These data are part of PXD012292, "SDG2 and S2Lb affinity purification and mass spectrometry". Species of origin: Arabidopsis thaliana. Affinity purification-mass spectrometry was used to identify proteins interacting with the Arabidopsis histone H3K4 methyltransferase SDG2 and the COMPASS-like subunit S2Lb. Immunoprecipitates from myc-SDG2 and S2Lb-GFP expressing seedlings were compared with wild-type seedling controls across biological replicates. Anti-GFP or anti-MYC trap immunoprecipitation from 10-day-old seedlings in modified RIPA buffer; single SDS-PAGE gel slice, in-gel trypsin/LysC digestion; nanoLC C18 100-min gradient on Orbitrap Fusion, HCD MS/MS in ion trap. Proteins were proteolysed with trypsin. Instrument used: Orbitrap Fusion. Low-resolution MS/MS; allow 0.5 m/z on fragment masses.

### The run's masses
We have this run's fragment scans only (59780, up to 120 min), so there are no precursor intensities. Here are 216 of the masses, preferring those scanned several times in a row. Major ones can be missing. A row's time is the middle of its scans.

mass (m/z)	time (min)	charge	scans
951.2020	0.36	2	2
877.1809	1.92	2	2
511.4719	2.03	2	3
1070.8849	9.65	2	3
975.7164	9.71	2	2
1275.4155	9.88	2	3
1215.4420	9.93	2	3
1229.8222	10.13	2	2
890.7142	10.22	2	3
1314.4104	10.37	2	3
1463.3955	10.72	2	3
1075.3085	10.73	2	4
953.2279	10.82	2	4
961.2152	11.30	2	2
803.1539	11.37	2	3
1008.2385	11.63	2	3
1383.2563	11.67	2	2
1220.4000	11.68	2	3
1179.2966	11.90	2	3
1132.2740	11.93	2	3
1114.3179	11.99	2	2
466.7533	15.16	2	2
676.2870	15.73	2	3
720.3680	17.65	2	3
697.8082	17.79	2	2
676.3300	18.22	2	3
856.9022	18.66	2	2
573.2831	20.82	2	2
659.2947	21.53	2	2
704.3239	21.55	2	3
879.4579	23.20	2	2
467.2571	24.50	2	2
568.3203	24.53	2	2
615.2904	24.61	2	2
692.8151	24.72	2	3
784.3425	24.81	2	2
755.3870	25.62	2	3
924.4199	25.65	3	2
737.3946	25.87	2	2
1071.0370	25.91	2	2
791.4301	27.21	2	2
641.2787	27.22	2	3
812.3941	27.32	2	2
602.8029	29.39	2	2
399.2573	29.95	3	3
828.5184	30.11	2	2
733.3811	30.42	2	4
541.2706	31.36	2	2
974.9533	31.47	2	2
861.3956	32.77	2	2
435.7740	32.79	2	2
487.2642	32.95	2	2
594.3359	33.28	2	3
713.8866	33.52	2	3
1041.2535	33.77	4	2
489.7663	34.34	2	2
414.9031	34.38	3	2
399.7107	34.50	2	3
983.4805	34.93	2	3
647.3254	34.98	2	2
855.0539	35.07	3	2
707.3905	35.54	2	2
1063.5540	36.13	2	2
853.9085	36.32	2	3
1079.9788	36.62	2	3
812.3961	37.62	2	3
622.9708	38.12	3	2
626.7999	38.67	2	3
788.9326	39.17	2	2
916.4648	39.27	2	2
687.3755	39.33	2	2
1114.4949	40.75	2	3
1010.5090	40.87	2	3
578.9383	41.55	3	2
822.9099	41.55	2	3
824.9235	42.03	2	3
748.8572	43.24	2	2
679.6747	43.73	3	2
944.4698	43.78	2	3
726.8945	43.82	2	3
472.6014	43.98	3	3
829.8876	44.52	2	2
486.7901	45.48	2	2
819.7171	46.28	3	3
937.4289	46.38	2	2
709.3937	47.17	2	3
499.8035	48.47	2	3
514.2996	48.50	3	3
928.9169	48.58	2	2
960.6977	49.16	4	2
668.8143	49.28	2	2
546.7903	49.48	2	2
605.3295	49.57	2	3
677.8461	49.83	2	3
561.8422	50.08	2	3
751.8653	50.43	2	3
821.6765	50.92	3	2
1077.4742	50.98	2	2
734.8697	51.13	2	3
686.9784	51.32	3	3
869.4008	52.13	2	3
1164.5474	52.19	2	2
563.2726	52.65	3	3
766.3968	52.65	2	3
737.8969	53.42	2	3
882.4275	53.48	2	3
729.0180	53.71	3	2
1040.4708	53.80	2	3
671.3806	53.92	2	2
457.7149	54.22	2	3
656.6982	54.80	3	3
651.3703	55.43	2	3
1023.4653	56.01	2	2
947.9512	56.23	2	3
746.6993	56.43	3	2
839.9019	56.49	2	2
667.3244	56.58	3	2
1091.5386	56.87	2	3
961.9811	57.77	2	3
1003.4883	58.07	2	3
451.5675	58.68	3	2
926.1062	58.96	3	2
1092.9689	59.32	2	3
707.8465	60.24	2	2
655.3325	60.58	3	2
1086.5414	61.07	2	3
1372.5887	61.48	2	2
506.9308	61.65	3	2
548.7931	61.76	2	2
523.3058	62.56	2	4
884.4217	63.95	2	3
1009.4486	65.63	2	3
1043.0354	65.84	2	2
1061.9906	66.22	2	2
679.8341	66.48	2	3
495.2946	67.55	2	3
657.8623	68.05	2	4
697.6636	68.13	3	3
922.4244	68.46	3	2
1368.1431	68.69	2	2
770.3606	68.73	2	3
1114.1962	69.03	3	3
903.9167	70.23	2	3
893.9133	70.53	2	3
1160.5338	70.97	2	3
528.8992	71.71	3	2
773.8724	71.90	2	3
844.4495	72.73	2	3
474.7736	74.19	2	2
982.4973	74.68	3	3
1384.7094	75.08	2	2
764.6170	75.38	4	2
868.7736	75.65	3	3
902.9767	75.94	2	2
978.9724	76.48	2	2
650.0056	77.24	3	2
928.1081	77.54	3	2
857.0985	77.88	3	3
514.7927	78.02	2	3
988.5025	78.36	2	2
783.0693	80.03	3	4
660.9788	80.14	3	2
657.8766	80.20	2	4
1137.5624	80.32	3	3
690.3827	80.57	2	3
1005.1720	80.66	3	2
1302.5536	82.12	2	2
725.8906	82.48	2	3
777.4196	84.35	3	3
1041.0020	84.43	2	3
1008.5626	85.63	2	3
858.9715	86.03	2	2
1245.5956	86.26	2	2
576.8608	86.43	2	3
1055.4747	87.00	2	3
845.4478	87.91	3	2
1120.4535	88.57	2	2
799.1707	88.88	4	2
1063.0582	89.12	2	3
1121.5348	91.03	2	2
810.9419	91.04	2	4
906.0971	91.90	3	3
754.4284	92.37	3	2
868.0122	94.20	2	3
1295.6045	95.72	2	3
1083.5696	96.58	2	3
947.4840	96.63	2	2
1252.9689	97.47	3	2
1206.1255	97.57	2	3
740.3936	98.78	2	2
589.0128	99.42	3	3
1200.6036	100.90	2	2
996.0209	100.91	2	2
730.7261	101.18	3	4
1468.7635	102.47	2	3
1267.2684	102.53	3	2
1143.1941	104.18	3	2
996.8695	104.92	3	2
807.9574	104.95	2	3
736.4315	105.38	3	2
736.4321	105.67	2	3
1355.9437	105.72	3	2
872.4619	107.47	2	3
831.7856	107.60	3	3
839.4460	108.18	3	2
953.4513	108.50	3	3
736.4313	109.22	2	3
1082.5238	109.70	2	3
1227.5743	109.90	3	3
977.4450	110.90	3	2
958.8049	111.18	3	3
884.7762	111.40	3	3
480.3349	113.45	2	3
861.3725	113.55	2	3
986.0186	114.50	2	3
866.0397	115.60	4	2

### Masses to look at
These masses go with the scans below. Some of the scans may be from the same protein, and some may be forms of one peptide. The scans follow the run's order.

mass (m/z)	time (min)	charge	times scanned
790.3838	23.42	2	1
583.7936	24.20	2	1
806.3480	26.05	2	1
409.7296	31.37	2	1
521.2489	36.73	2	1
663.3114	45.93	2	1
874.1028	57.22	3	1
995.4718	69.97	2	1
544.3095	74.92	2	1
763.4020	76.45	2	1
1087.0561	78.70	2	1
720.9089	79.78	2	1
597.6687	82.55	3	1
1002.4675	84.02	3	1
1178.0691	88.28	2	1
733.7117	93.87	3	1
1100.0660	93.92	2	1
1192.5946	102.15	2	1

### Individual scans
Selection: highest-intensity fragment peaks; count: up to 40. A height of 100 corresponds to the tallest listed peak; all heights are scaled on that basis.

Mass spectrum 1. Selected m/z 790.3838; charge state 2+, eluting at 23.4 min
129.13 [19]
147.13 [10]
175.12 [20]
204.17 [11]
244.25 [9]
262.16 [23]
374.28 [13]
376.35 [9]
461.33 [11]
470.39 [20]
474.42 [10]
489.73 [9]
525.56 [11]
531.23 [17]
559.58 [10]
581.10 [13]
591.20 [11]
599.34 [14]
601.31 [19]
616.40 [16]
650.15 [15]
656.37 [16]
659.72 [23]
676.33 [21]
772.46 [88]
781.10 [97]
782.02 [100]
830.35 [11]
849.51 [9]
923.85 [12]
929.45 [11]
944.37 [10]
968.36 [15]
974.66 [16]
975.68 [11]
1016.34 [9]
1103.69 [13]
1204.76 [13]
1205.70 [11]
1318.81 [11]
Suggested sequence: FNNTEEEDKVGGLK
Confidence: 99%
Peaks accounted for:
129.13 [19] y1-H2O+
147.13 [10] y1+
175.12 [20] n/a
204.17 [11] n/a
244.25 [9] b2-H2O+
262.16 [23] b2+
374.28 [13] y4+
376.35 [9] b3+
461.33 [11] n/a
470.39 [20] n/a
474.42 [10] n/a
489.73 [9] n/a
525.56 [11] n/a
531.23 [17] n/a
559.58 [10] n/a
581.10 [13] n/a
591.20 [11] n/a
599.34 [14] n/a
601.31 [19] y6+
616.40 [16] n/a
650.15 [15] n/a
656.37 [16] n/a
659.72 [23] n/a
676.33 [21] n/a
772.46 [88] n/a
781.10 [97] p-H2O++
782.02 [100] n/a
830.35 [11] n/a
849.51 [9] n/a
923.85 [12] n/a
929.45 [11] n/a
944.37 [10] n/a
968.36 [15] n/a
974.66 [16] y9+
975.68 [11] y9+ isotope
1016.34 [9] n/a
1103.69 [13] y10+
1204.76 [13] y11+
1205.70 [11] y11+ isotope
1318.81 [11] y12+

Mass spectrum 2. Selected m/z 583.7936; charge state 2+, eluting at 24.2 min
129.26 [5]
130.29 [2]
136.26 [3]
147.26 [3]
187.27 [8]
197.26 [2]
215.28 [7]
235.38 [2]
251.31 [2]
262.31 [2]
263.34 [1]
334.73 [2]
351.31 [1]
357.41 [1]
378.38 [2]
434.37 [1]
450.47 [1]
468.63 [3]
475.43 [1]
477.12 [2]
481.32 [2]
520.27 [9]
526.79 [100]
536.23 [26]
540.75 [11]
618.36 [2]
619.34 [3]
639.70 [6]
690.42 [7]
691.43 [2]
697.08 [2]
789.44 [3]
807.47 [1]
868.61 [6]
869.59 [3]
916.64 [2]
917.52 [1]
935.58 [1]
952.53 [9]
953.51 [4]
Suggested sequence: TIYVANAGDSR
Confidence: 99%
Peaks accounted for:
129.26 [5] n/a
130.29 [2] n/a
136.26 [3] Imm-Y
147.26 [3] n/a
187.27 [8] a2+
197.26 [2] n/a
215.28 [7] b2+
235.38 [2] n/a
251.31 [2] n/a
262.31 [2] n/a
263.34 [1] n/a
334.73 [2] n/a
351.31 [1] n/a
357.41 [1] n/a
378.38 [2] n/a
434.37 [1] n/a
450.47 [1] n/a
468.63 [3] n/a
475.43 [1] n/a
477.12 [2] n/a
481.32 [2] n/a
520.27 [9] n/a
526.79 [100] n/a
536.23 [26] n/a
540.75 [11] n/a
618.36 [2] n/a
619.34 [3] y6+
639.70 [6] n/a
690.42 [7] y7+
691.43 [2] y7+ isotope
697.08 [2] n/a
789.44 [3] y8+
807.47 [1] n/a
868.61 [6] n/a
869.59 [3] n/a
916.64 [2] n/a
917.52 [1] n/a
935.58 [1] n/a
952.53 [9] y9+
953.51 [4] y9+ isotope

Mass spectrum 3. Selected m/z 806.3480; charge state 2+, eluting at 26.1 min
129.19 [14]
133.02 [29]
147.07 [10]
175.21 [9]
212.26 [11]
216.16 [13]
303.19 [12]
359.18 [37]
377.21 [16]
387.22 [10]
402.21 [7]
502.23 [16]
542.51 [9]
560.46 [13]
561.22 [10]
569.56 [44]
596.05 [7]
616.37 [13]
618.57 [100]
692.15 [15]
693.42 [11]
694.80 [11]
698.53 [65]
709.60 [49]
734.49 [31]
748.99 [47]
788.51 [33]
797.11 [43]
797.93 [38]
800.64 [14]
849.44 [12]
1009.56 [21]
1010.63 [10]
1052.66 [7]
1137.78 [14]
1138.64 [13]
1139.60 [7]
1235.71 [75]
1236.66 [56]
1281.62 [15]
Suggested sequence: DTC[Carbamidomethyl]PEC[Carbamidomethyl]DGAGFVRK
Confidence: 99%
Peaks accounted for:
129.19 [14] y1-H2O+
133.02 [29] n/a
147.07 [10] y1+
175.21 [9] n/a
212.26 [11] n/a
216.16 [13] n/a
303.19 [12] y2+
359.18 [37] b3-H2O+
377.21 [16] b3+
387.22 [10] n/a
402.21 [7] y3+
502.23 [16] n/a
542.51 [9] n/a
560.46 [13] n/a
561.22 [10] n/a
569.56 [44] n/a
596.05 [7] n/a
616.37 [13] n/a
618.57 [100] y11++
692.15 [15] n/a
693.42 [11] n/a
694.80 [11] n/a
698.53 [65] y12++
709.60 [49] n/a
734.49 [31] y7+
748.99 [47] y13++
788.51 [33] n/a
797.11 [43] p-H2O++
797.93 [38] n/a
800.64 [14] n/a
849.44 [12] y8+
1009.56 [21] y9+
1010.63 [10] y9+ isotope
1052.66 [7] n/a
1137.78 [14] n/a
1138.64 [13] y10+
1139.60 [7] y10+ isotope
1235.71 [75] y11+
1236.66 [56] y11+ isotope
1281.62 [15] n/a

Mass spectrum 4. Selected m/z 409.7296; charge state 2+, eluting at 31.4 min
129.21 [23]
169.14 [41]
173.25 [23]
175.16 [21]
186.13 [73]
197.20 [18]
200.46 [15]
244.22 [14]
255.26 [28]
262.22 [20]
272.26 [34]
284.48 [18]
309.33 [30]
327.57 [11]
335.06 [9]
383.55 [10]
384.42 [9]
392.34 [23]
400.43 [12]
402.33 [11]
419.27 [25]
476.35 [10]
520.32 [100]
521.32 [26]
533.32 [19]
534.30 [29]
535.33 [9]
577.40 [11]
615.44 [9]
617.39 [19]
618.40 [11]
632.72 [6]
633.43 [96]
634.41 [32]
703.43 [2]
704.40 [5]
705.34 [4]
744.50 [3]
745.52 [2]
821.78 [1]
Suggested sequence: GQLTFPR
Confidence: 99%
Peaks accounted for:
129.21 [23] n/a
169.14 [41] b2-NH3+
173.25 [23] n/a
175.16 [21] y1+
186.13 [73] b2+
197.20 [18] n/a
200.46 [15] n/a
244.22 [14] n/a
255.26 [28] y2-NH3+
262.22 [20] n/a
272.26 [34] y2+
284.48 [18] n/a
309.33 [30] n/a
327.57 [11] n/a
335.06 [9] n/a
383.55 [10] n/a
384.42 [9] n/a
392.34 [23] n/a
400.43 [12] n/a
402.33 [11] y3-NH3+
419.27 [25] y3+
476.35 [10] n/a
520.32 [100] y4+
521.32 [26] y4+ isotope
533.32 [19] n/a
534.30 [29] n/a
535.33 [9] n/a
577.40 [11] n/a
615.44 [9] y5-H2O+
617.39 [19] n/a
618.40 [11] n/a
632.72 [6] n/a
633.43 [96] y5+
634.41 [32] y5+ isotope
703.43 [2] n/a
704.40 [5] n/a
705.34 [4] n/a
744.50 [3] y6-NH3+
745.52 [2] y6-NH3+ isotope
821.78 [1] n/a

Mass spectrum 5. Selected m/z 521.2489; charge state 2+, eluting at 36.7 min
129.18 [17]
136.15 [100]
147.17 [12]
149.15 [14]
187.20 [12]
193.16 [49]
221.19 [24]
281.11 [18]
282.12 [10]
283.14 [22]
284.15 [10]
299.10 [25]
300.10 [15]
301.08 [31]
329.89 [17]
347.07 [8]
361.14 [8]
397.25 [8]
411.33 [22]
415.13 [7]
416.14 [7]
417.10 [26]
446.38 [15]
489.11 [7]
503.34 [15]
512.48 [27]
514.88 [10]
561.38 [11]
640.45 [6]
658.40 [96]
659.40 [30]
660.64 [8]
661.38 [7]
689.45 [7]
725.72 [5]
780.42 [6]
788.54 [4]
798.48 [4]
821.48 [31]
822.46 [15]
Suggested sequence: GYYPDALDK
Confidence: 99%
Peaks accounted for:
129.18 [17] y1-H2O+
136.15 [100] Imm-Y
147.17 [12] y1+
149.15 [14] n/a
187.20 [12] n/a
193.16 [49] a2+
221.19 [24] b2+
281.11 [18] n/a
282.12 [10] n/a
283.14 [22] n/a
284.15 [10] n/a
299.10 [25] n/a
300.10 [15] n/a
301.08 [31] n/a
329.89 [17] y6++
347.07 [8] n/a
361.14 [8] n/a
397.25 [8] n/a
411.33 [22] y7++
415.13 [7] n/a
416.14 [7] n/a
417.10 [26] n/a
446.38 [15] y4+
489.11 [7] n/a
503.34 [15] n/a
512.48 [27] p-H2O++
514.88 [10] n/a
561.38 [11] y5+
640.45 [6] y6-H2O+
658.40 [96] y6+
659.40 [30] y6+ isotope
660.64 [8] n/a
661.38 [7] n/a
689.45 [7] n/a
725.72 [5] n/a
780.42 [6] b7+
788.54 [4] n/a
798.48 [4] n/a
821.48 [31] y7+
822.46 [15] y7+ isotope

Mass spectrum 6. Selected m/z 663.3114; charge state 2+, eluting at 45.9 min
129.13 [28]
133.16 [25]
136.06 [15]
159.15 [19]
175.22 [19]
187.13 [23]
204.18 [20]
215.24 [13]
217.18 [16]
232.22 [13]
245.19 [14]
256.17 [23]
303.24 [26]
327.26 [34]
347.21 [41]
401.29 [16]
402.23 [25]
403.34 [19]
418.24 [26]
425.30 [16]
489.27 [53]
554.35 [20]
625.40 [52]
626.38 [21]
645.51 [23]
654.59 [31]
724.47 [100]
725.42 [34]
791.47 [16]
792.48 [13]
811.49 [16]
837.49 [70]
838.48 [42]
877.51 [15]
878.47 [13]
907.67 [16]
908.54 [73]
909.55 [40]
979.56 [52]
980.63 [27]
Suggested sequence: DAC[Carbamidomethyl]AAIVAESYR
Confidence: 99%
Peaks accounted for:
129.13 [28] n/a
133.16 [25] n/a
136.06 [15] Imm-Y
159.15 [19] a2+
175.22 [19] y1+
187.13 [23] b2+
204.18 [20] n/a
215.24 [13] n/a
217.18 [16] n/a
232.22 [13] n/a
245.19 [14] n/a
256.17 [23] n/a
303.24 [26] n/a
327.26 [34] n/a
347.21 [41] b3+
401.29 [16] n/a
402.23 [25] n/a
403.34 [19] n/a
418.24 [26] b4+
425.30 [16] y3+
489.27 [53] b5+
554.35 [20] y4+
625.40 [52] y5+
626.38 [21] y5+ isotope
645.51 [23] n/a
654.59 [31] p-H2O++
724.47 [100] y6+
725.42 [34] y6+ isotope
791.47 [16] n/a
792.48 [13] n/a
811.49 [16] n/a
837.49 [70] y7+
838.48 [42] y7+ isotope
877.51 [15] n/a
878.47 [13] n/a
907.67 [16] n/a
908.54 [73] y8+
909.55 [40] y8+ isotope
979.56 [52] y9+
980.63 [27] y9+ isotope

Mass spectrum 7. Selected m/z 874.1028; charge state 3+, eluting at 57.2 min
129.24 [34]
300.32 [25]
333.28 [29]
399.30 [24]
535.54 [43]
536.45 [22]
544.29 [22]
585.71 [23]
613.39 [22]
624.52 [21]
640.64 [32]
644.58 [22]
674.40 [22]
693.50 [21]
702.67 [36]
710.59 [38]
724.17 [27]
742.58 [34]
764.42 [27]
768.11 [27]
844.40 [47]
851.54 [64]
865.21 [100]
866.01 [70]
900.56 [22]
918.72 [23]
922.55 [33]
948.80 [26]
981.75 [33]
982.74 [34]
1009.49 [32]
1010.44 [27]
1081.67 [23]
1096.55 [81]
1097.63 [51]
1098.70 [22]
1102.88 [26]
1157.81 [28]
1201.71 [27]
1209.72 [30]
Suggested sequence: ESTVQLKPC[Carbamidomethyl]GTPLLSSASC[Carbamidomethyl]GDALTK
Confidence: 90%
Peaks accounted for:
129.24 [34] y1-H2O+
300.32 [25] b3-H2O+
333.28 [29] n/a
399.30 [24] b4-H2O+
535.54 [43] n/a
536.45 [22] n/a
544.29 [22] n/a
585.71 [23] n/a
613.39 [22] n/a
624.52 [21] n/a
640.64 [32] n/a
644.58 [22] n/a
674.40 [22] n/a
693.50 [21] n/a
702.67 [36] n/a
710.59 [38] y14++
724.17 [27] n/a
742.58 [34] n/a
764.42 [27] y7+
768.11 [27] n/a
844.40 [47] n/a
851.54 [64] y8+
865.21 [100] n/a
866.01 [70] n/a
900.56 [22] n/a
918.72 [23] n/a
922.55 [33] y9+
948.80 [26] n/a
981.75 [33] n/a
982.74 [34] n/a
1009.49 [32] y10+
1010.44 [27] n/a
1081.67 [23] n/a
1096.55 [81] y11+
1097.63 [51] y11+ isotope
1098.70 [22] n/a
1102.88 [26] y21++
1157.81 [28] n/a
1201.71 [27] b11+
1209.72 [30] y12+

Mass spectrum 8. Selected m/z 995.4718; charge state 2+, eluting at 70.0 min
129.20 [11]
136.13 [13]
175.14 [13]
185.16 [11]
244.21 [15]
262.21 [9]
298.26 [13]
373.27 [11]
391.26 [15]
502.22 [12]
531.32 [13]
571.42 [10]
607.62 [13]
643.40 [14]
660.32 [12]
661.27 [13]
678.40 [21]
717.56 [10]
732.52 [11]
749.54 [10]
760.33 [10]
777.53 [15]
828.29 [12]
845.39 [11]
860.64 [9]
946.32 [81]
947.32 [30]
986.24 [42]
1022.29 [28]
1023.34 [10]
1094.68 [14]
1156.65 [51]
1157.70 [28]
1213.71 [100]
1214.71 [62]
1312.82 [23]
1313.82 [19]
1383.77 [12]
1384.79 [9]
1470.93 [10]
Suggested sequence: ENFESAVGPLTNISDDGPK
Confidence: 99%
Peaks accounted for:
129.20 [11] y1-H2O+
136.13 [13] n/a
175.14 [13] n/a
185.16 [11] n/a
244.21 [15] b2+ or y2+
262.21 [9] n/a
298.26 [13] n/a
373.27 [11] b3-H2O+
391.26 [15] b3+
502.22 [12] b4-H2O+
531.32 [13] y5+
571.42 [10] n/a
607.62 [13] y12++
643.40 [14] n/a
660.32 [12] b6-H2O+
661.27 [13] b6-NH3+
678.40 [21] b6+
717.56 [10] n/a
732.52 [11] n/a
749.54 [10] a7+
760.33 [10] b7-NH3+
777.53 [15] b7+
828.29 [12] n/a
845.39 [11] y8+
860.64 [9] n/a
946.32 [81] y9+
947.32 [30] y9+ isotope
986.24 [42] p-H2O++
1022.29 [28] n/a
1023.34 [10] n/a
1094.68 [14] n/a
1156.65 [51] y11+
1157.70 [28] y11+ isotope
1213.71 [100] y12+
1214.71 [62] y12+ isotope
1312.82 [23] y13+
1313.82 [19] y13+ isotope
1383.77 [12] y14+
1384.79 [9] y14+ isotope
1470.93 [10] y15+

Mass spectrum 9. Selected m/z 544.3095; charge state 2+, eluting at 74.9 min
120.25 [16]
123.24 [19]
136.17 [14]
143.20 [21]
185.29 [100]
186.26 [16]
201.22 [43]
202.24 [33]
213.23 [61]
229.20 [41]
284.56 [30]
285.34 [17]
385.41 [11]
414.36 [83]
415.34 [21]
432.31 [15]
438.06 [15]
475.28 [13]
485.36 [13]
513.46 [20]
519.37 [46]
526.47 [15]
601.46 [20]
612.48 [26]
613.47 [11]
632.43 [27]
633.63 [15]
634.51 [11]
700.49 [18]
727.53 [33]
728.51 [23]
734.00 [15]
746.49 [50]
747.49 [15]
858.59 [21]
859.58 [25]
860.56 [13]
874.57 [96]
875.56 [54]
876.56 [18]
Suggested sequence: unassigned

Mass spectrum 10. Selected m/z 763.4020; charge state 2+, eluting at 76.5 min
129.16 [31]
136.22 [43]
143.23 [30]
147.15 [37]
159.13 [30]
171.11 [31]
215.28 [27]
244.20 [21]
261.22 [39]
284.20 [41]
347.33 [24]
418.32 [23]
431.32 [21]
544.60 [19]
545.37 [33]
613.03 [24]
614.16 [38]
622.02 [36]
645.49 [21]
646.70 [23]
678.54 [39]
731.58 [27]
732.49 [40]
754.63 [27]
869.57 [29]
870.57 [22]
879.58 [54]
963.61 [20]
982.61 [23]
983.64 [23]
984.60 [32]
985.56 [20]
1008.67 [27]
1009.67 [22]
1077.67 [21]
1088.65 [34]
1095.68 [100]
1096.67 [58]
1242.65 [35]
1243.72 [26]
Suggested sequence: GILM[Oxidation]SEFSNLASLK
Confidence: 99%
Peaks accounted for:
129.16 [31] y1-H2O+
136.22 [43] n/a
143.23 [30] a2+
147.15 [37] y1+
159.13 [30] n/a
171.11 [31] b2+
215.28 [27] n/a
244.20 [21] n/a
261.22 [39] n/a
284.20 [41] b3+
347.33 [24] y3+
418.32 [23] y4+
431.32 [21] b4+
544.60 [19] n/a
545.37 [33] n/a
613.03 [24] y11-H2O++
614.16 [38] n/a
622.02 [36] y11++
645.49 [21] y6+
646.70 [23] n/a
678.54 [39] y12++
731.58 [27] n/a
732.49 [40] y7+
754.63 [27] p-H2O++
869.57 [29] n/a
870.57 [22] n/a
879.58 [54] y8+
963.61 [20] n/a
982.61 [23] n/a
983.64 [23] n/a
984.60 [32] n/a
985.56 [20] n/a
1008.67 [27] y9+
1009.67 [22] y9+ isotope
1077.67 [21] y10-H2O+
1088.65 [34] n/a
1095.68 [100] y10+
1096.67 [58] y10+ isotope
1242.65 [35] y11+
1243.72 [26] y11+ isotope

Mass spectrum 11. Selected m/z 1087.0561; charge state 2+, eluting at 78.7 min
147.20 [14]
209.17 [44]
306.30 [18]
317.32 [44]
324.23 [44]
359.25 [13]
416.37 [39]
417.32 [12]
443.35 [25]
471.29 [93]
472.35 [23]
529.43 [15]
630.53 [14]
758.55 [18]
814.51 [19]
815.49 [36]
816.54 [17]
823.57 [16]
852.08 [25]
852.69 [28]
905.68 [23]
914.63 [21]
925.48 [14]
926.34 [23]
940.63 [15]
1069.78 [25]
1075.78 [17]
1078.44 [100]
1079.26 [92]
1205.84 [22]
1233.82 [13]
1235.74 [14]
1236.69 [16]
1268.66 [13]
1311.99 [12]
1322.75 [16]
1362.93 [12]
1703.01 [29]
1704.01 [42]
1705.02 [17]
Suggested sequence: HADFPGSNNGTGLFQTIVGLK
Confidence: 99%
Peaks accounted for:
147.20 [14] y1+
209.17 [44] b2+
306.30 [18] b3-H2O+
317.32 [44] y3+
324.23 [44] b3+
359.25 [13] n/a
416.37 [39] y4+
417.32 [12] y4+ isotope
443.35 [25] a4+
471.29 [93] b4+
472.35 [23] b4+ isotope
529.43 [15] y5+
630.53 [14] y6+
758.55 [18] y7+
814.51 [19] n/a
815.49 [36] n/a
816.54 [17] n/a
823.57 [16] n/a
852.08 [25] y17++
852.69 [28] n/a
905.68 [23] y8+
914.63 [21] n/a
925.48 [14] y18++
926.34 [23] n/a
940.63 [15] b9+
1069.78 [25] n/a
1075.78 [17] y10+
1078.44 [100] p-H2O++
1079.26 [92] n/a
1205.84 [22] n/a
1233.82 [13] y12+
1235.74 [14] n/a
1236.69 [16] n/a
1268.66 [13] b13+
1311.99 [12] n/a
1322.75 [16] n/a
1362.93 [12] n/a
1703.01 [29] y17+
1704.01 [42] n/a
1705.02 [17] n/a

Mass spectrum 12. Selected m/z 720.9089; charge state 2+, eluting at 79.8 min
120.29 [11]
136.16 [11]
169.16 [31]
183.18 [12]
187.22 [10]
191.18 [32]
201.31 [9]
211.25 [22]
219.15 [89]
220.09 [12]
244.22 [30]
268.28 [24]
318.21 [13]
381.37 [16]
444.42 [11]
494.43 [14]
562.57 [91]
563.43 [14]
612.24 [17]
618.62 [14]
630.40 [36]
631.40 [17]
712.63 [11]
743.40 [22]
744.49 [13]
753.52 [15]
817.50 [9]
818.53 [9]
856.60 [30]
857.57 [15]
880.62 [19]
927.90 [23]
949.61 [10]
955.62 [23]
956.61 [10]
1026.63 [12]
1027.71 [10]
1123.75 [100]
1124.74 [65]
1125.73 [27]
Suggested sequence: AFVPAVLLGEAEPK
Confidence: 99%
Peaks accounted for:
120.29 [11] n/a
136.16 [11] n/a
169.16 [31] n/a
183.18 [12] n/a
187.22 [10] n/a
191.18 [32] a2+
201.31 [9] n/a
211.25 [22] n/a
219.15 [89] b2+
220.09 [12] n/a
244.22 [30] y2+
268.28 [24] n/a
318.21 [13] b3+
381.37 [16] n/a
444.42 [11] y4+
494.43 [14] n/a
562.57 [91] y11++
563.43 [14] n/a
612.24 [17] n/a
618.62 [14] n/a
630.40 [36] y6+
631.40 [17] y6+ isotope
712.63 [11] n/a
743.40 [22] y7+
744.49 [13] y7+ isotope
753.52 [15] n/a
817.50 [9] n/a
818.53 [9] n/a
856.60 [30] y8+
857.57 [15] y8+ isotope
880.62 [19] n/a
927.90 [23] n/a
949.61 [10] n/a
955.62 [23] y9+
956.61 [10] y9+ isotope
1026.63 [12] y10+
1027.71 [10] y10+ isotope
1123.75 [100] y11+
1124.74 [65] y11+ isotope
1125.73 [27] n/a

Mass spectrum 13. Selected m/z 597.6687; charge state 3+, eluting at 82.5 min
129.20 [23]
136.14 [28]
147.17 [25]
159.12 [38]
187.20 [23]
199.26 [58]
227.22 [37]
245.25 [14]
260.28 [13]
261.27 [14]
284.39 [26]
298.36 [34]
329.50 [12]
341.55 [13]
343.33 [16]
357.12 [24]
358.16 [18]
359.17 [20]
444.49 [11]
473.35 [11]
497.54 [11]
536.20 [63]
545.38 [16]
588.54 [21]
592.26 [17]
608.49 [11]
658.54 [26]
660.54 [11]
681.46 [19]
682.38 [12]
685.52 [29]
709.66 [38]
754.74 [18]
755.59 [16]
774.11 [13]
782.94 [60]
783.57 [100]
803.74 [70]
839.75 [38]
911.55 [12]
Suggested sequence: LLFSDLDKDSIANVLK
Confidence: 99%
Peaks accounted for:
129.20 [23] y1-H2O+
136.14 [28] n/a
147.17 [25] y1+
159.12 [38] n/a
187.20 [23] n/a
199.26 [58] a2+
227.22 [37] b2+
245.25 [14] n/a
260.28 [13] y2+
261.27 [14] n/a
284.39 [26] n/a
298.36 [34] n/a
329.50 [12] y6++
341.55 [13] n/a
343.33 [16] n/a
357.12 [24] n/a
358.16 [18] n/a
359.17 [20] y3+
444.49 [11] y12+++
473.35 [11] y4+
497.54 [11] n/a
536.20 [63] n/a
545.38 [16] n/a
588.54 [21] n/a
592.26 [17] n/a
608.49 [11] y11++
658.54 [26] n/a
660.54 [11] n/a
681.46 [19] n/a
682.38 [12] n/a
685.52 [29] n/a
709.66 [38] y13++
754.74 [18] n/a
755.59 [16] n/a
774.11 [13] y14-H2O++
782.94 [60] y14++
783.57 [100] n/a
803.74 [70] n/a
839.75 [38] y15++
911.55 [12] n/a

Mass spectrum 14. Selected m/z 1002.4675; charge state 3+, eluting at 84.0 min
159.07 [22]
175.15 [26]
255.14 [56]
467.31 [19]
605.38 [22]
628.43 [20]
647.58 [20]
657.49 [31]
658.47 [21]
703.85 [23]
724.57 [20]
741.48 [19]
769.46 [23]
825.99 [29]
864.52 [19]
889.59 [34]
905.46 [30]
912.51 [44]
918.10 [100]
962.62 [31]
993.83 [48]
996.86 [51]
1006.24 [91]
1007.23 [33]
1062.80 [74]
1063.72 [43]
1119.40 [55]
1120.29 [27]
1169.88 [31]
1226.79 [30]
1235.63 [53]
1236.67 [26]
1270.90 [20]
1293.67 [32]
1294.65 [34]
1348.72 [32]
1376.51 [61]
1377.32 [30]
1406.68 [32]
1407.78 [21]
Suggested sequence: [Delta:H(2)C(2)]-GGNPDSNTLISDTTTVIC[Carbamidomethyl]LDDYHSLDR
Confidence: 35%
Also possible: anything else - 65%
Peaks accounted for:
159.07 [22] n/a
175.15 [26] y1+
255.14 [56] b3+
467.31 [19] b5+
605.38 [22] n/a
628.43 [20] n/a
647.58 [20] y10++
657.49 [31] n/a
658.47 [21] n/a
703.85 [23] y11++
724.57 [20] n/a
741.48 [19] n/a
769.46 [23] b8+
825.99 [29] n/a
864.52 [19] b9-H2O+
889.59 [34] n/a
905.46 [30] y7+
912.51 [44] n/a
918.10 [100] y24+++
962.62 [31] y16++
993.83 [48] b19++
996.86 [51] p-H2O+++
1006.24 [91] y17++
1007.23 [33] n/a
1062.80 [74] y18++
1063.72 [43] n/a
1119.40 [55] y19++
1120.29 [27] n/a
1169.88 [31] y20++
1226.79 [30] y21++
1235.63 [53] n/a
1236.67 [26] n/a
1270.90 [20] n/a
1293.67 [32] y10+
1294.65 [34] n/a
1348.72 [32] n/a
1376.51 [61] y24++
1377.32 [30] n/a
1406.68 [32] y11+
1407.78 [21] y11+ isotope

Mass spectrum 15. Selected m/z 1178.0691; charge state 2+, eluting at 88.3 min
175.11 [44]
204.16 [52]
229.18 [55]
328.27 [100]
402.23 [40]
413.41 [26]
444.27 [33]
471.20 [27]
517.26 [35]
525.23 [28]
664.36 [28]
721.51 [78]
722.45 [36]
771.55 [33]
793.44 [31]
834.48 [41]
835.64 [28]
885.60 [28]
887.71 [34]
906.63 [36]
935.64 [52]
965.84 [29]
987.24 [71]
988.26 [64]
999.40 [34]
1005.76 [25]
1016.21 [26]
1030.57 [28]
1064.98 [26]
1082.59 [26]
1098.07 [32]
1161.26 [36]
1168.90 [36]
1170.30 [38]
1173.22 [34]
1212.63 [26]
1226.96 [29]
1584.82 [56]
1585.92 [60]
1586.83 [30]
Suggested sequence: VEVITNDPSGC[Carbamidomethyl]TFTLGFDNLR
Confidence: 99%
Peaks accounted for:
175.11 [44] y1+
204.16 [52] n/a
229.18 [55] b2+
328.27 [100] b3+
402.23 [40] y3+
413.41 [26] a4+
444.27 [33] n/a
471.20 [27] n/a
517.26 [35] y4+
525.23 [28] n/a
664.36 [28] y5+
721.51 [78] y6+
722.45 [36] y6+ isotope
771.55 [33] b7+
793.44 [31] n/a
834.48 [41] y7+
835.64 [28] y7+ isotope
885.60 [28] n/a
887.71 [34] n/a
906.63 [36] n/a
935.64 [52] y8+
965.84 [29] n/a
987.24 [71] n/a
988.26 [64] n/a
999.40 [34] n/a
1005.76 [25] y18-H2O++
1016.21 [26] n/a
1030.57 [28] n/a
1064.98 [26] n/a
1082.59 [26] y9+
1098.07 [32] n/a
1161.26 [36] n/a
1168.90 [36] p-H2O++
1170.30 [38] n/a
1173.22 [34] n/a
1212.63 [26] n/a
1226.96 [29] n/a
1584.82 [56] y14+
1585.92 [60] y14+ isotope
1586.83 [30] n/a

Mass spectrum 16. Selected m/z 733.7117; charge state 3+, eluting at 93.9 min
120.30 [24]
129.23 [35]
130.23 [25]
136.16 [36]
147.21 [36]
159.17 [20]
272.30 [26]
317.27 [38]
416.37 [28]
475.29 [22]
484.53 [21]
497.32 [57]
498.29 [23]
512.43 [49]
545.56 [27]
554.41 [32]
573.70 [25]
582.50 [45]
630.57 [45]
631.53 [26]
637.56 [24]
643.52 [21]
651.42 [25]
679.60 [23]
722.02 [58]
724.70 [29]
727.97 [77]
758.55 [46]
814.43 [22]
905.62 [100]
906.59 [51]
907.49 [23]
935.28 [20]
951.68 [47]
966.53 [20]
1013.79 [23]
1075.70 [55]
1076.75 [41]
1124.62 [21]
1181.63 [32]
Suggested sequence: [Delta:H(2)C(2)]-HADFPGSNNGTGLFQTIVGLK
Confidence: 45%
Also possible: anything else - 55%
Peaks accounted for:
120.30 [24] Imm-F
129.23 [35] y1-H2O+
130.23 [25] n/a
136.16 [36] a1+
147.21 [36] y1+
159.17 [20] y3++
272.30 [26] n/a
317.27 [38] y3+
416.37 [28] y4+
475.29 [22] n/a
484.53 [21] n/a
497.32 [57] b4+
498.29 [23] b4+ isotope
512.43 [49] b10++
545.56 [27] n/a
554.41 [32] n/a
573.70 [25] n/a
582.50 [45] b12-H2O++
630.57 [45] y6+
631.53 [26] n/a
637.56 [24] n/a
643.52 [21] n/a
651.42 [25] b6+
679.60 [23] n/a
722.02 [58] n/a
724.70 [29] n/a
727.97 [77] p-H2O+++
758.55 [46] y7+
814.43 [22] n/a
905.62 [100] y8+
906.59 [51] y8+ isotope
907.49 [23] n/a
935.28 [20] n/a
951.68 [47] n/a
966.53 [20] b9+
1013.79 [23] n/a
1075.70 [55] y10+
1076.75 [41] y10+ isotope
1124.62 [21] b11+
1181.63 [32] b12+

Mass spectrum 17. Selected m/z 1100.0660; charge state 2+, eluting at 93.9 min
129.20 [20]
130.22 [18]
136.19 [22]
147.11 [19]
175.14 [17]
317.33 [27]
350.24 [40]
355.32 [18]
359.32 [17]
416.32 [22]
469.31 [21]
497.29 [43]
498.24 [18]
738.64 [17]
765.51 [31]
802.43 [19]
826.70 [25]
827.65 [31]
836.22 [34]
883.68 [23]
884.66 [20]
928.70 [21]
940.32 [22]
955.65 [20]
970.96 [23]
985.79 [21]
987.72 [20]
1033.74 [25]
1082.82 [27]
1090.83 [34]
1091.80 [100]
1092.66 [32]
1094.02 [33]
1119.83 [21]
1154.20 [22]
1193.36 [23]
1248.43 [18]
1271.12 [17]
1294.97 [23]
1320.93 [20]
Suggested sequence: [Delta:H(2)C(2)]-HADFPGSNNGTGLFQTIVGLK
Confidence: 40%
Also possible: anything else - 60%
Peaks accounted for:
129.20 [20] y1-H2O+
130.22 [18] n/a
136.19 [22] a1+
147.11 [19] y1+
175.14 [17] n/a
317.33 [27] y3+
350.24 [40] b3+
355.32 [18] n/a
359.32 [17] n/a
416.32 [22] y4+
469.31 [21] a4+
497.29 [43] b4+
498.24 [18] b4+ isotope
738.64 [17] n/a
765.51 [31] n/a
802.43 [19] n/a
826.70 [25] n/a
827.65 [31] n/a
836.22 [34] b16++
883.68 [23] n/a
884.66 [20] n/a
928.70 [21] n/a
940.32 [22] n/a
955.65 [20] n/a
970.96 [23] n/a
985.79 [21] n/a
987.72 [20] n/a
1033.74 [25] n/a
1082.82 [27] n/a
1090.83 [34] p-H2O++
1091.80 [100] n/a
1092.66 [32] n/a
1094.02 [33] n/a
1119.83 [21] n/a
1154.20 [22] n/a
1193.36 [23] n/a
1248.43 [18] n/a
1271.12 [17] n/a
1294.97 [23] n/a
1320.93 [20] n/a

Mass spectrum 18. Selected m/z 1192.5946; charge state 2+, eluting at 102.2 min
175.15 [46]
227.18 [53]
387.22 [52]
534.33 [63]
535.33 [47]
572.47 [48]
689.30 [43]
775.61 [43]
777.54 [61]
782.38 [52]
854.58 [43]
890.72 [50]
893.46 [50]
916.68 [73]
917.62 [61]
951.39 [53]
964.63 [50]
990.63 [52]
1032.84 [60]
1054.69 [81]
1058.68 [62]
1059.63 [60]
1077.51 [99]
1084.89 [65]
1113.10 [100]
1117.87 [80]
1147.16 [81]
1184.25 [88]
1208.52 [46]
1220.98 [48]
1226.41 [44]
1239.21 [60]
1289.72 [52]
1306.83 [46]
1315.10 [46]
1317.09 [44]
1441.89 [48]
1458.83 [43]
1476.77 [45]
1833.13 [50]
Suggested sequence: GSSPELLM[Oxidation]LDQSGYLQIVDFR
Confidence: 90%
Peaks accounted for:
175.15 [46] y1+
227.18 [53] n/a
387.22 [52] n/a
534.33 [63] n/a
535.33 [47] n/a
572.47 [48] n/a
689.30 [43] n/a
775.61 [43] n/a
777.54 [61] y6+
782.38 [52] n/a
854.58 [43] n/a
890.72 [50] y7+
893.46 [50] n/a
916.68 [73] n/a
917.62 [61] n/a
951.39 [53] n/a
964.63 [50] n/a
990.63 [52] n/a
1032.84 [60] n/a
1054.69 [81] n/a
1058.68 [62] n/a
1059.63 [60] n/a
1077.51 [99] y18++
1084.89 [65] n/a
1113.10 [100] n/a
1117.87 [80] n/a
1147.16 [81] n/a
1184.25 [88] n/a
1208.52 [46] n/a
1220.98 [48] n/a
1226.41 [44] n/a
1239.21 [60] n/a
1289.72 [52] n/a
1306.83 [46] n/a
1315.10 [46] n/a
1317.09 [44] n/a
1441.89 [48] n/a
1458.83 [43] n/a
1476.77 [45] b14-H2O+
1833.13 [50] n/a

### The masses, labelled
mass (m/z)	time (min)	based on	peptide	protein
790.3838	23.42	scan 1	FNNTEEEDKVGGLK	UBP5
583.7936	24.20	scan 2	TIYVANAGDSR	At2g20050/At2g20040
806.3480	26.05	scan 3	DTC[Carbamidomethyl]PEC[Carbamidomethyl]DGAGFVRK	Transmembrane protein (A0A654FXJ4)
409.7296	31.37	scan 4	GQLTFPR	At2g20050/At2g20040
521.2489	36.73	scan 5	GYYPDALDK	At2g20050/At2g20040
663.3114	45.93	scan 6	DAC[Carbamidomethyl]AAIVAESYR	At2g20050/At2g20040
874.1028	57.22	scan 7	ESTVQLKPC[Carbamidomethyl]GTPLLSSASC[Carbamidomethyl]GDALTK	UBP5
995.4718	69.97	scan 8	ENFESAVGPLTNISDDGPK	At2g20050/At2g20040
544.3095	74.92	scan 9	unassigned	-
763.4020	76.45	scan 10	GILM[Oxidation]SEFSNLASLK	At2g20050/At2g20040
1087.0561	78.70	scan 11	HADFPGSNNGTGLFQTIVGLK	At1g32060
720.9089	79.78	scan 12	AFVPAVLLGEAEPK	UPF2
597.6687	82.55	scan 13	LLFSDLDKDSIANVLK	UPF2
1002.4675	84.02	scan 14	[Delta:H(2)C(2)]-GGNPDSNTLISDTTTVIC[Carbamidomethyl]LDDYHSLDR (only a guess)	At1g32060, if the peptide is right
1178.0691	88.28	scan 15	VEVITNDPSGC[Carbamidomethyl]TFTLGFDNLR	SEC3A
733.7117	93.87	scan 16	[Delta:H(2)C(2)]-HADFPGSNNGTGLFQTIVGLK (only a guess)	At1g32060, if the peptide is right
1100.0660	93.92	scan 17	[Delta:H(2)C(2)]-HADFPGSNNGTGLFQTIVGLK (only a guess)	At1g32060, if the peptide is right
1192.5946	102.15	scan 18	GSSPELLM[Oxidation]LDQSGYLQIVDFR	At2g20050/At2g20040

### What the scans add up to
- Scans 1 and 7: 2 peptides of Ubiquitin carboxyl-terminal hydrolase 5 (UBP5, O22207). These scans cover residues 608-632 and 670-683 of its 924 residues.
- Scans 2, 4, 5, 6, 8, 10 and 18: 7 peptides of Protein phosphatase 2C and cyclic nucleotide-binding/kinase domain-containing protein (At2g20050/At2g20040, Q9SL76). These scans cover residues 115-123, 217-227, 367-378, 597-610, 735-753, 905-925 and 995-1001 of its 1094 residues.
- Scans 12 and 13: 2 peptides of Regulator of nonsense transcripts UPF2 (UPF2, F4IUX6). These scans cover residues 363-376 and 676-691 of its 1181 residues.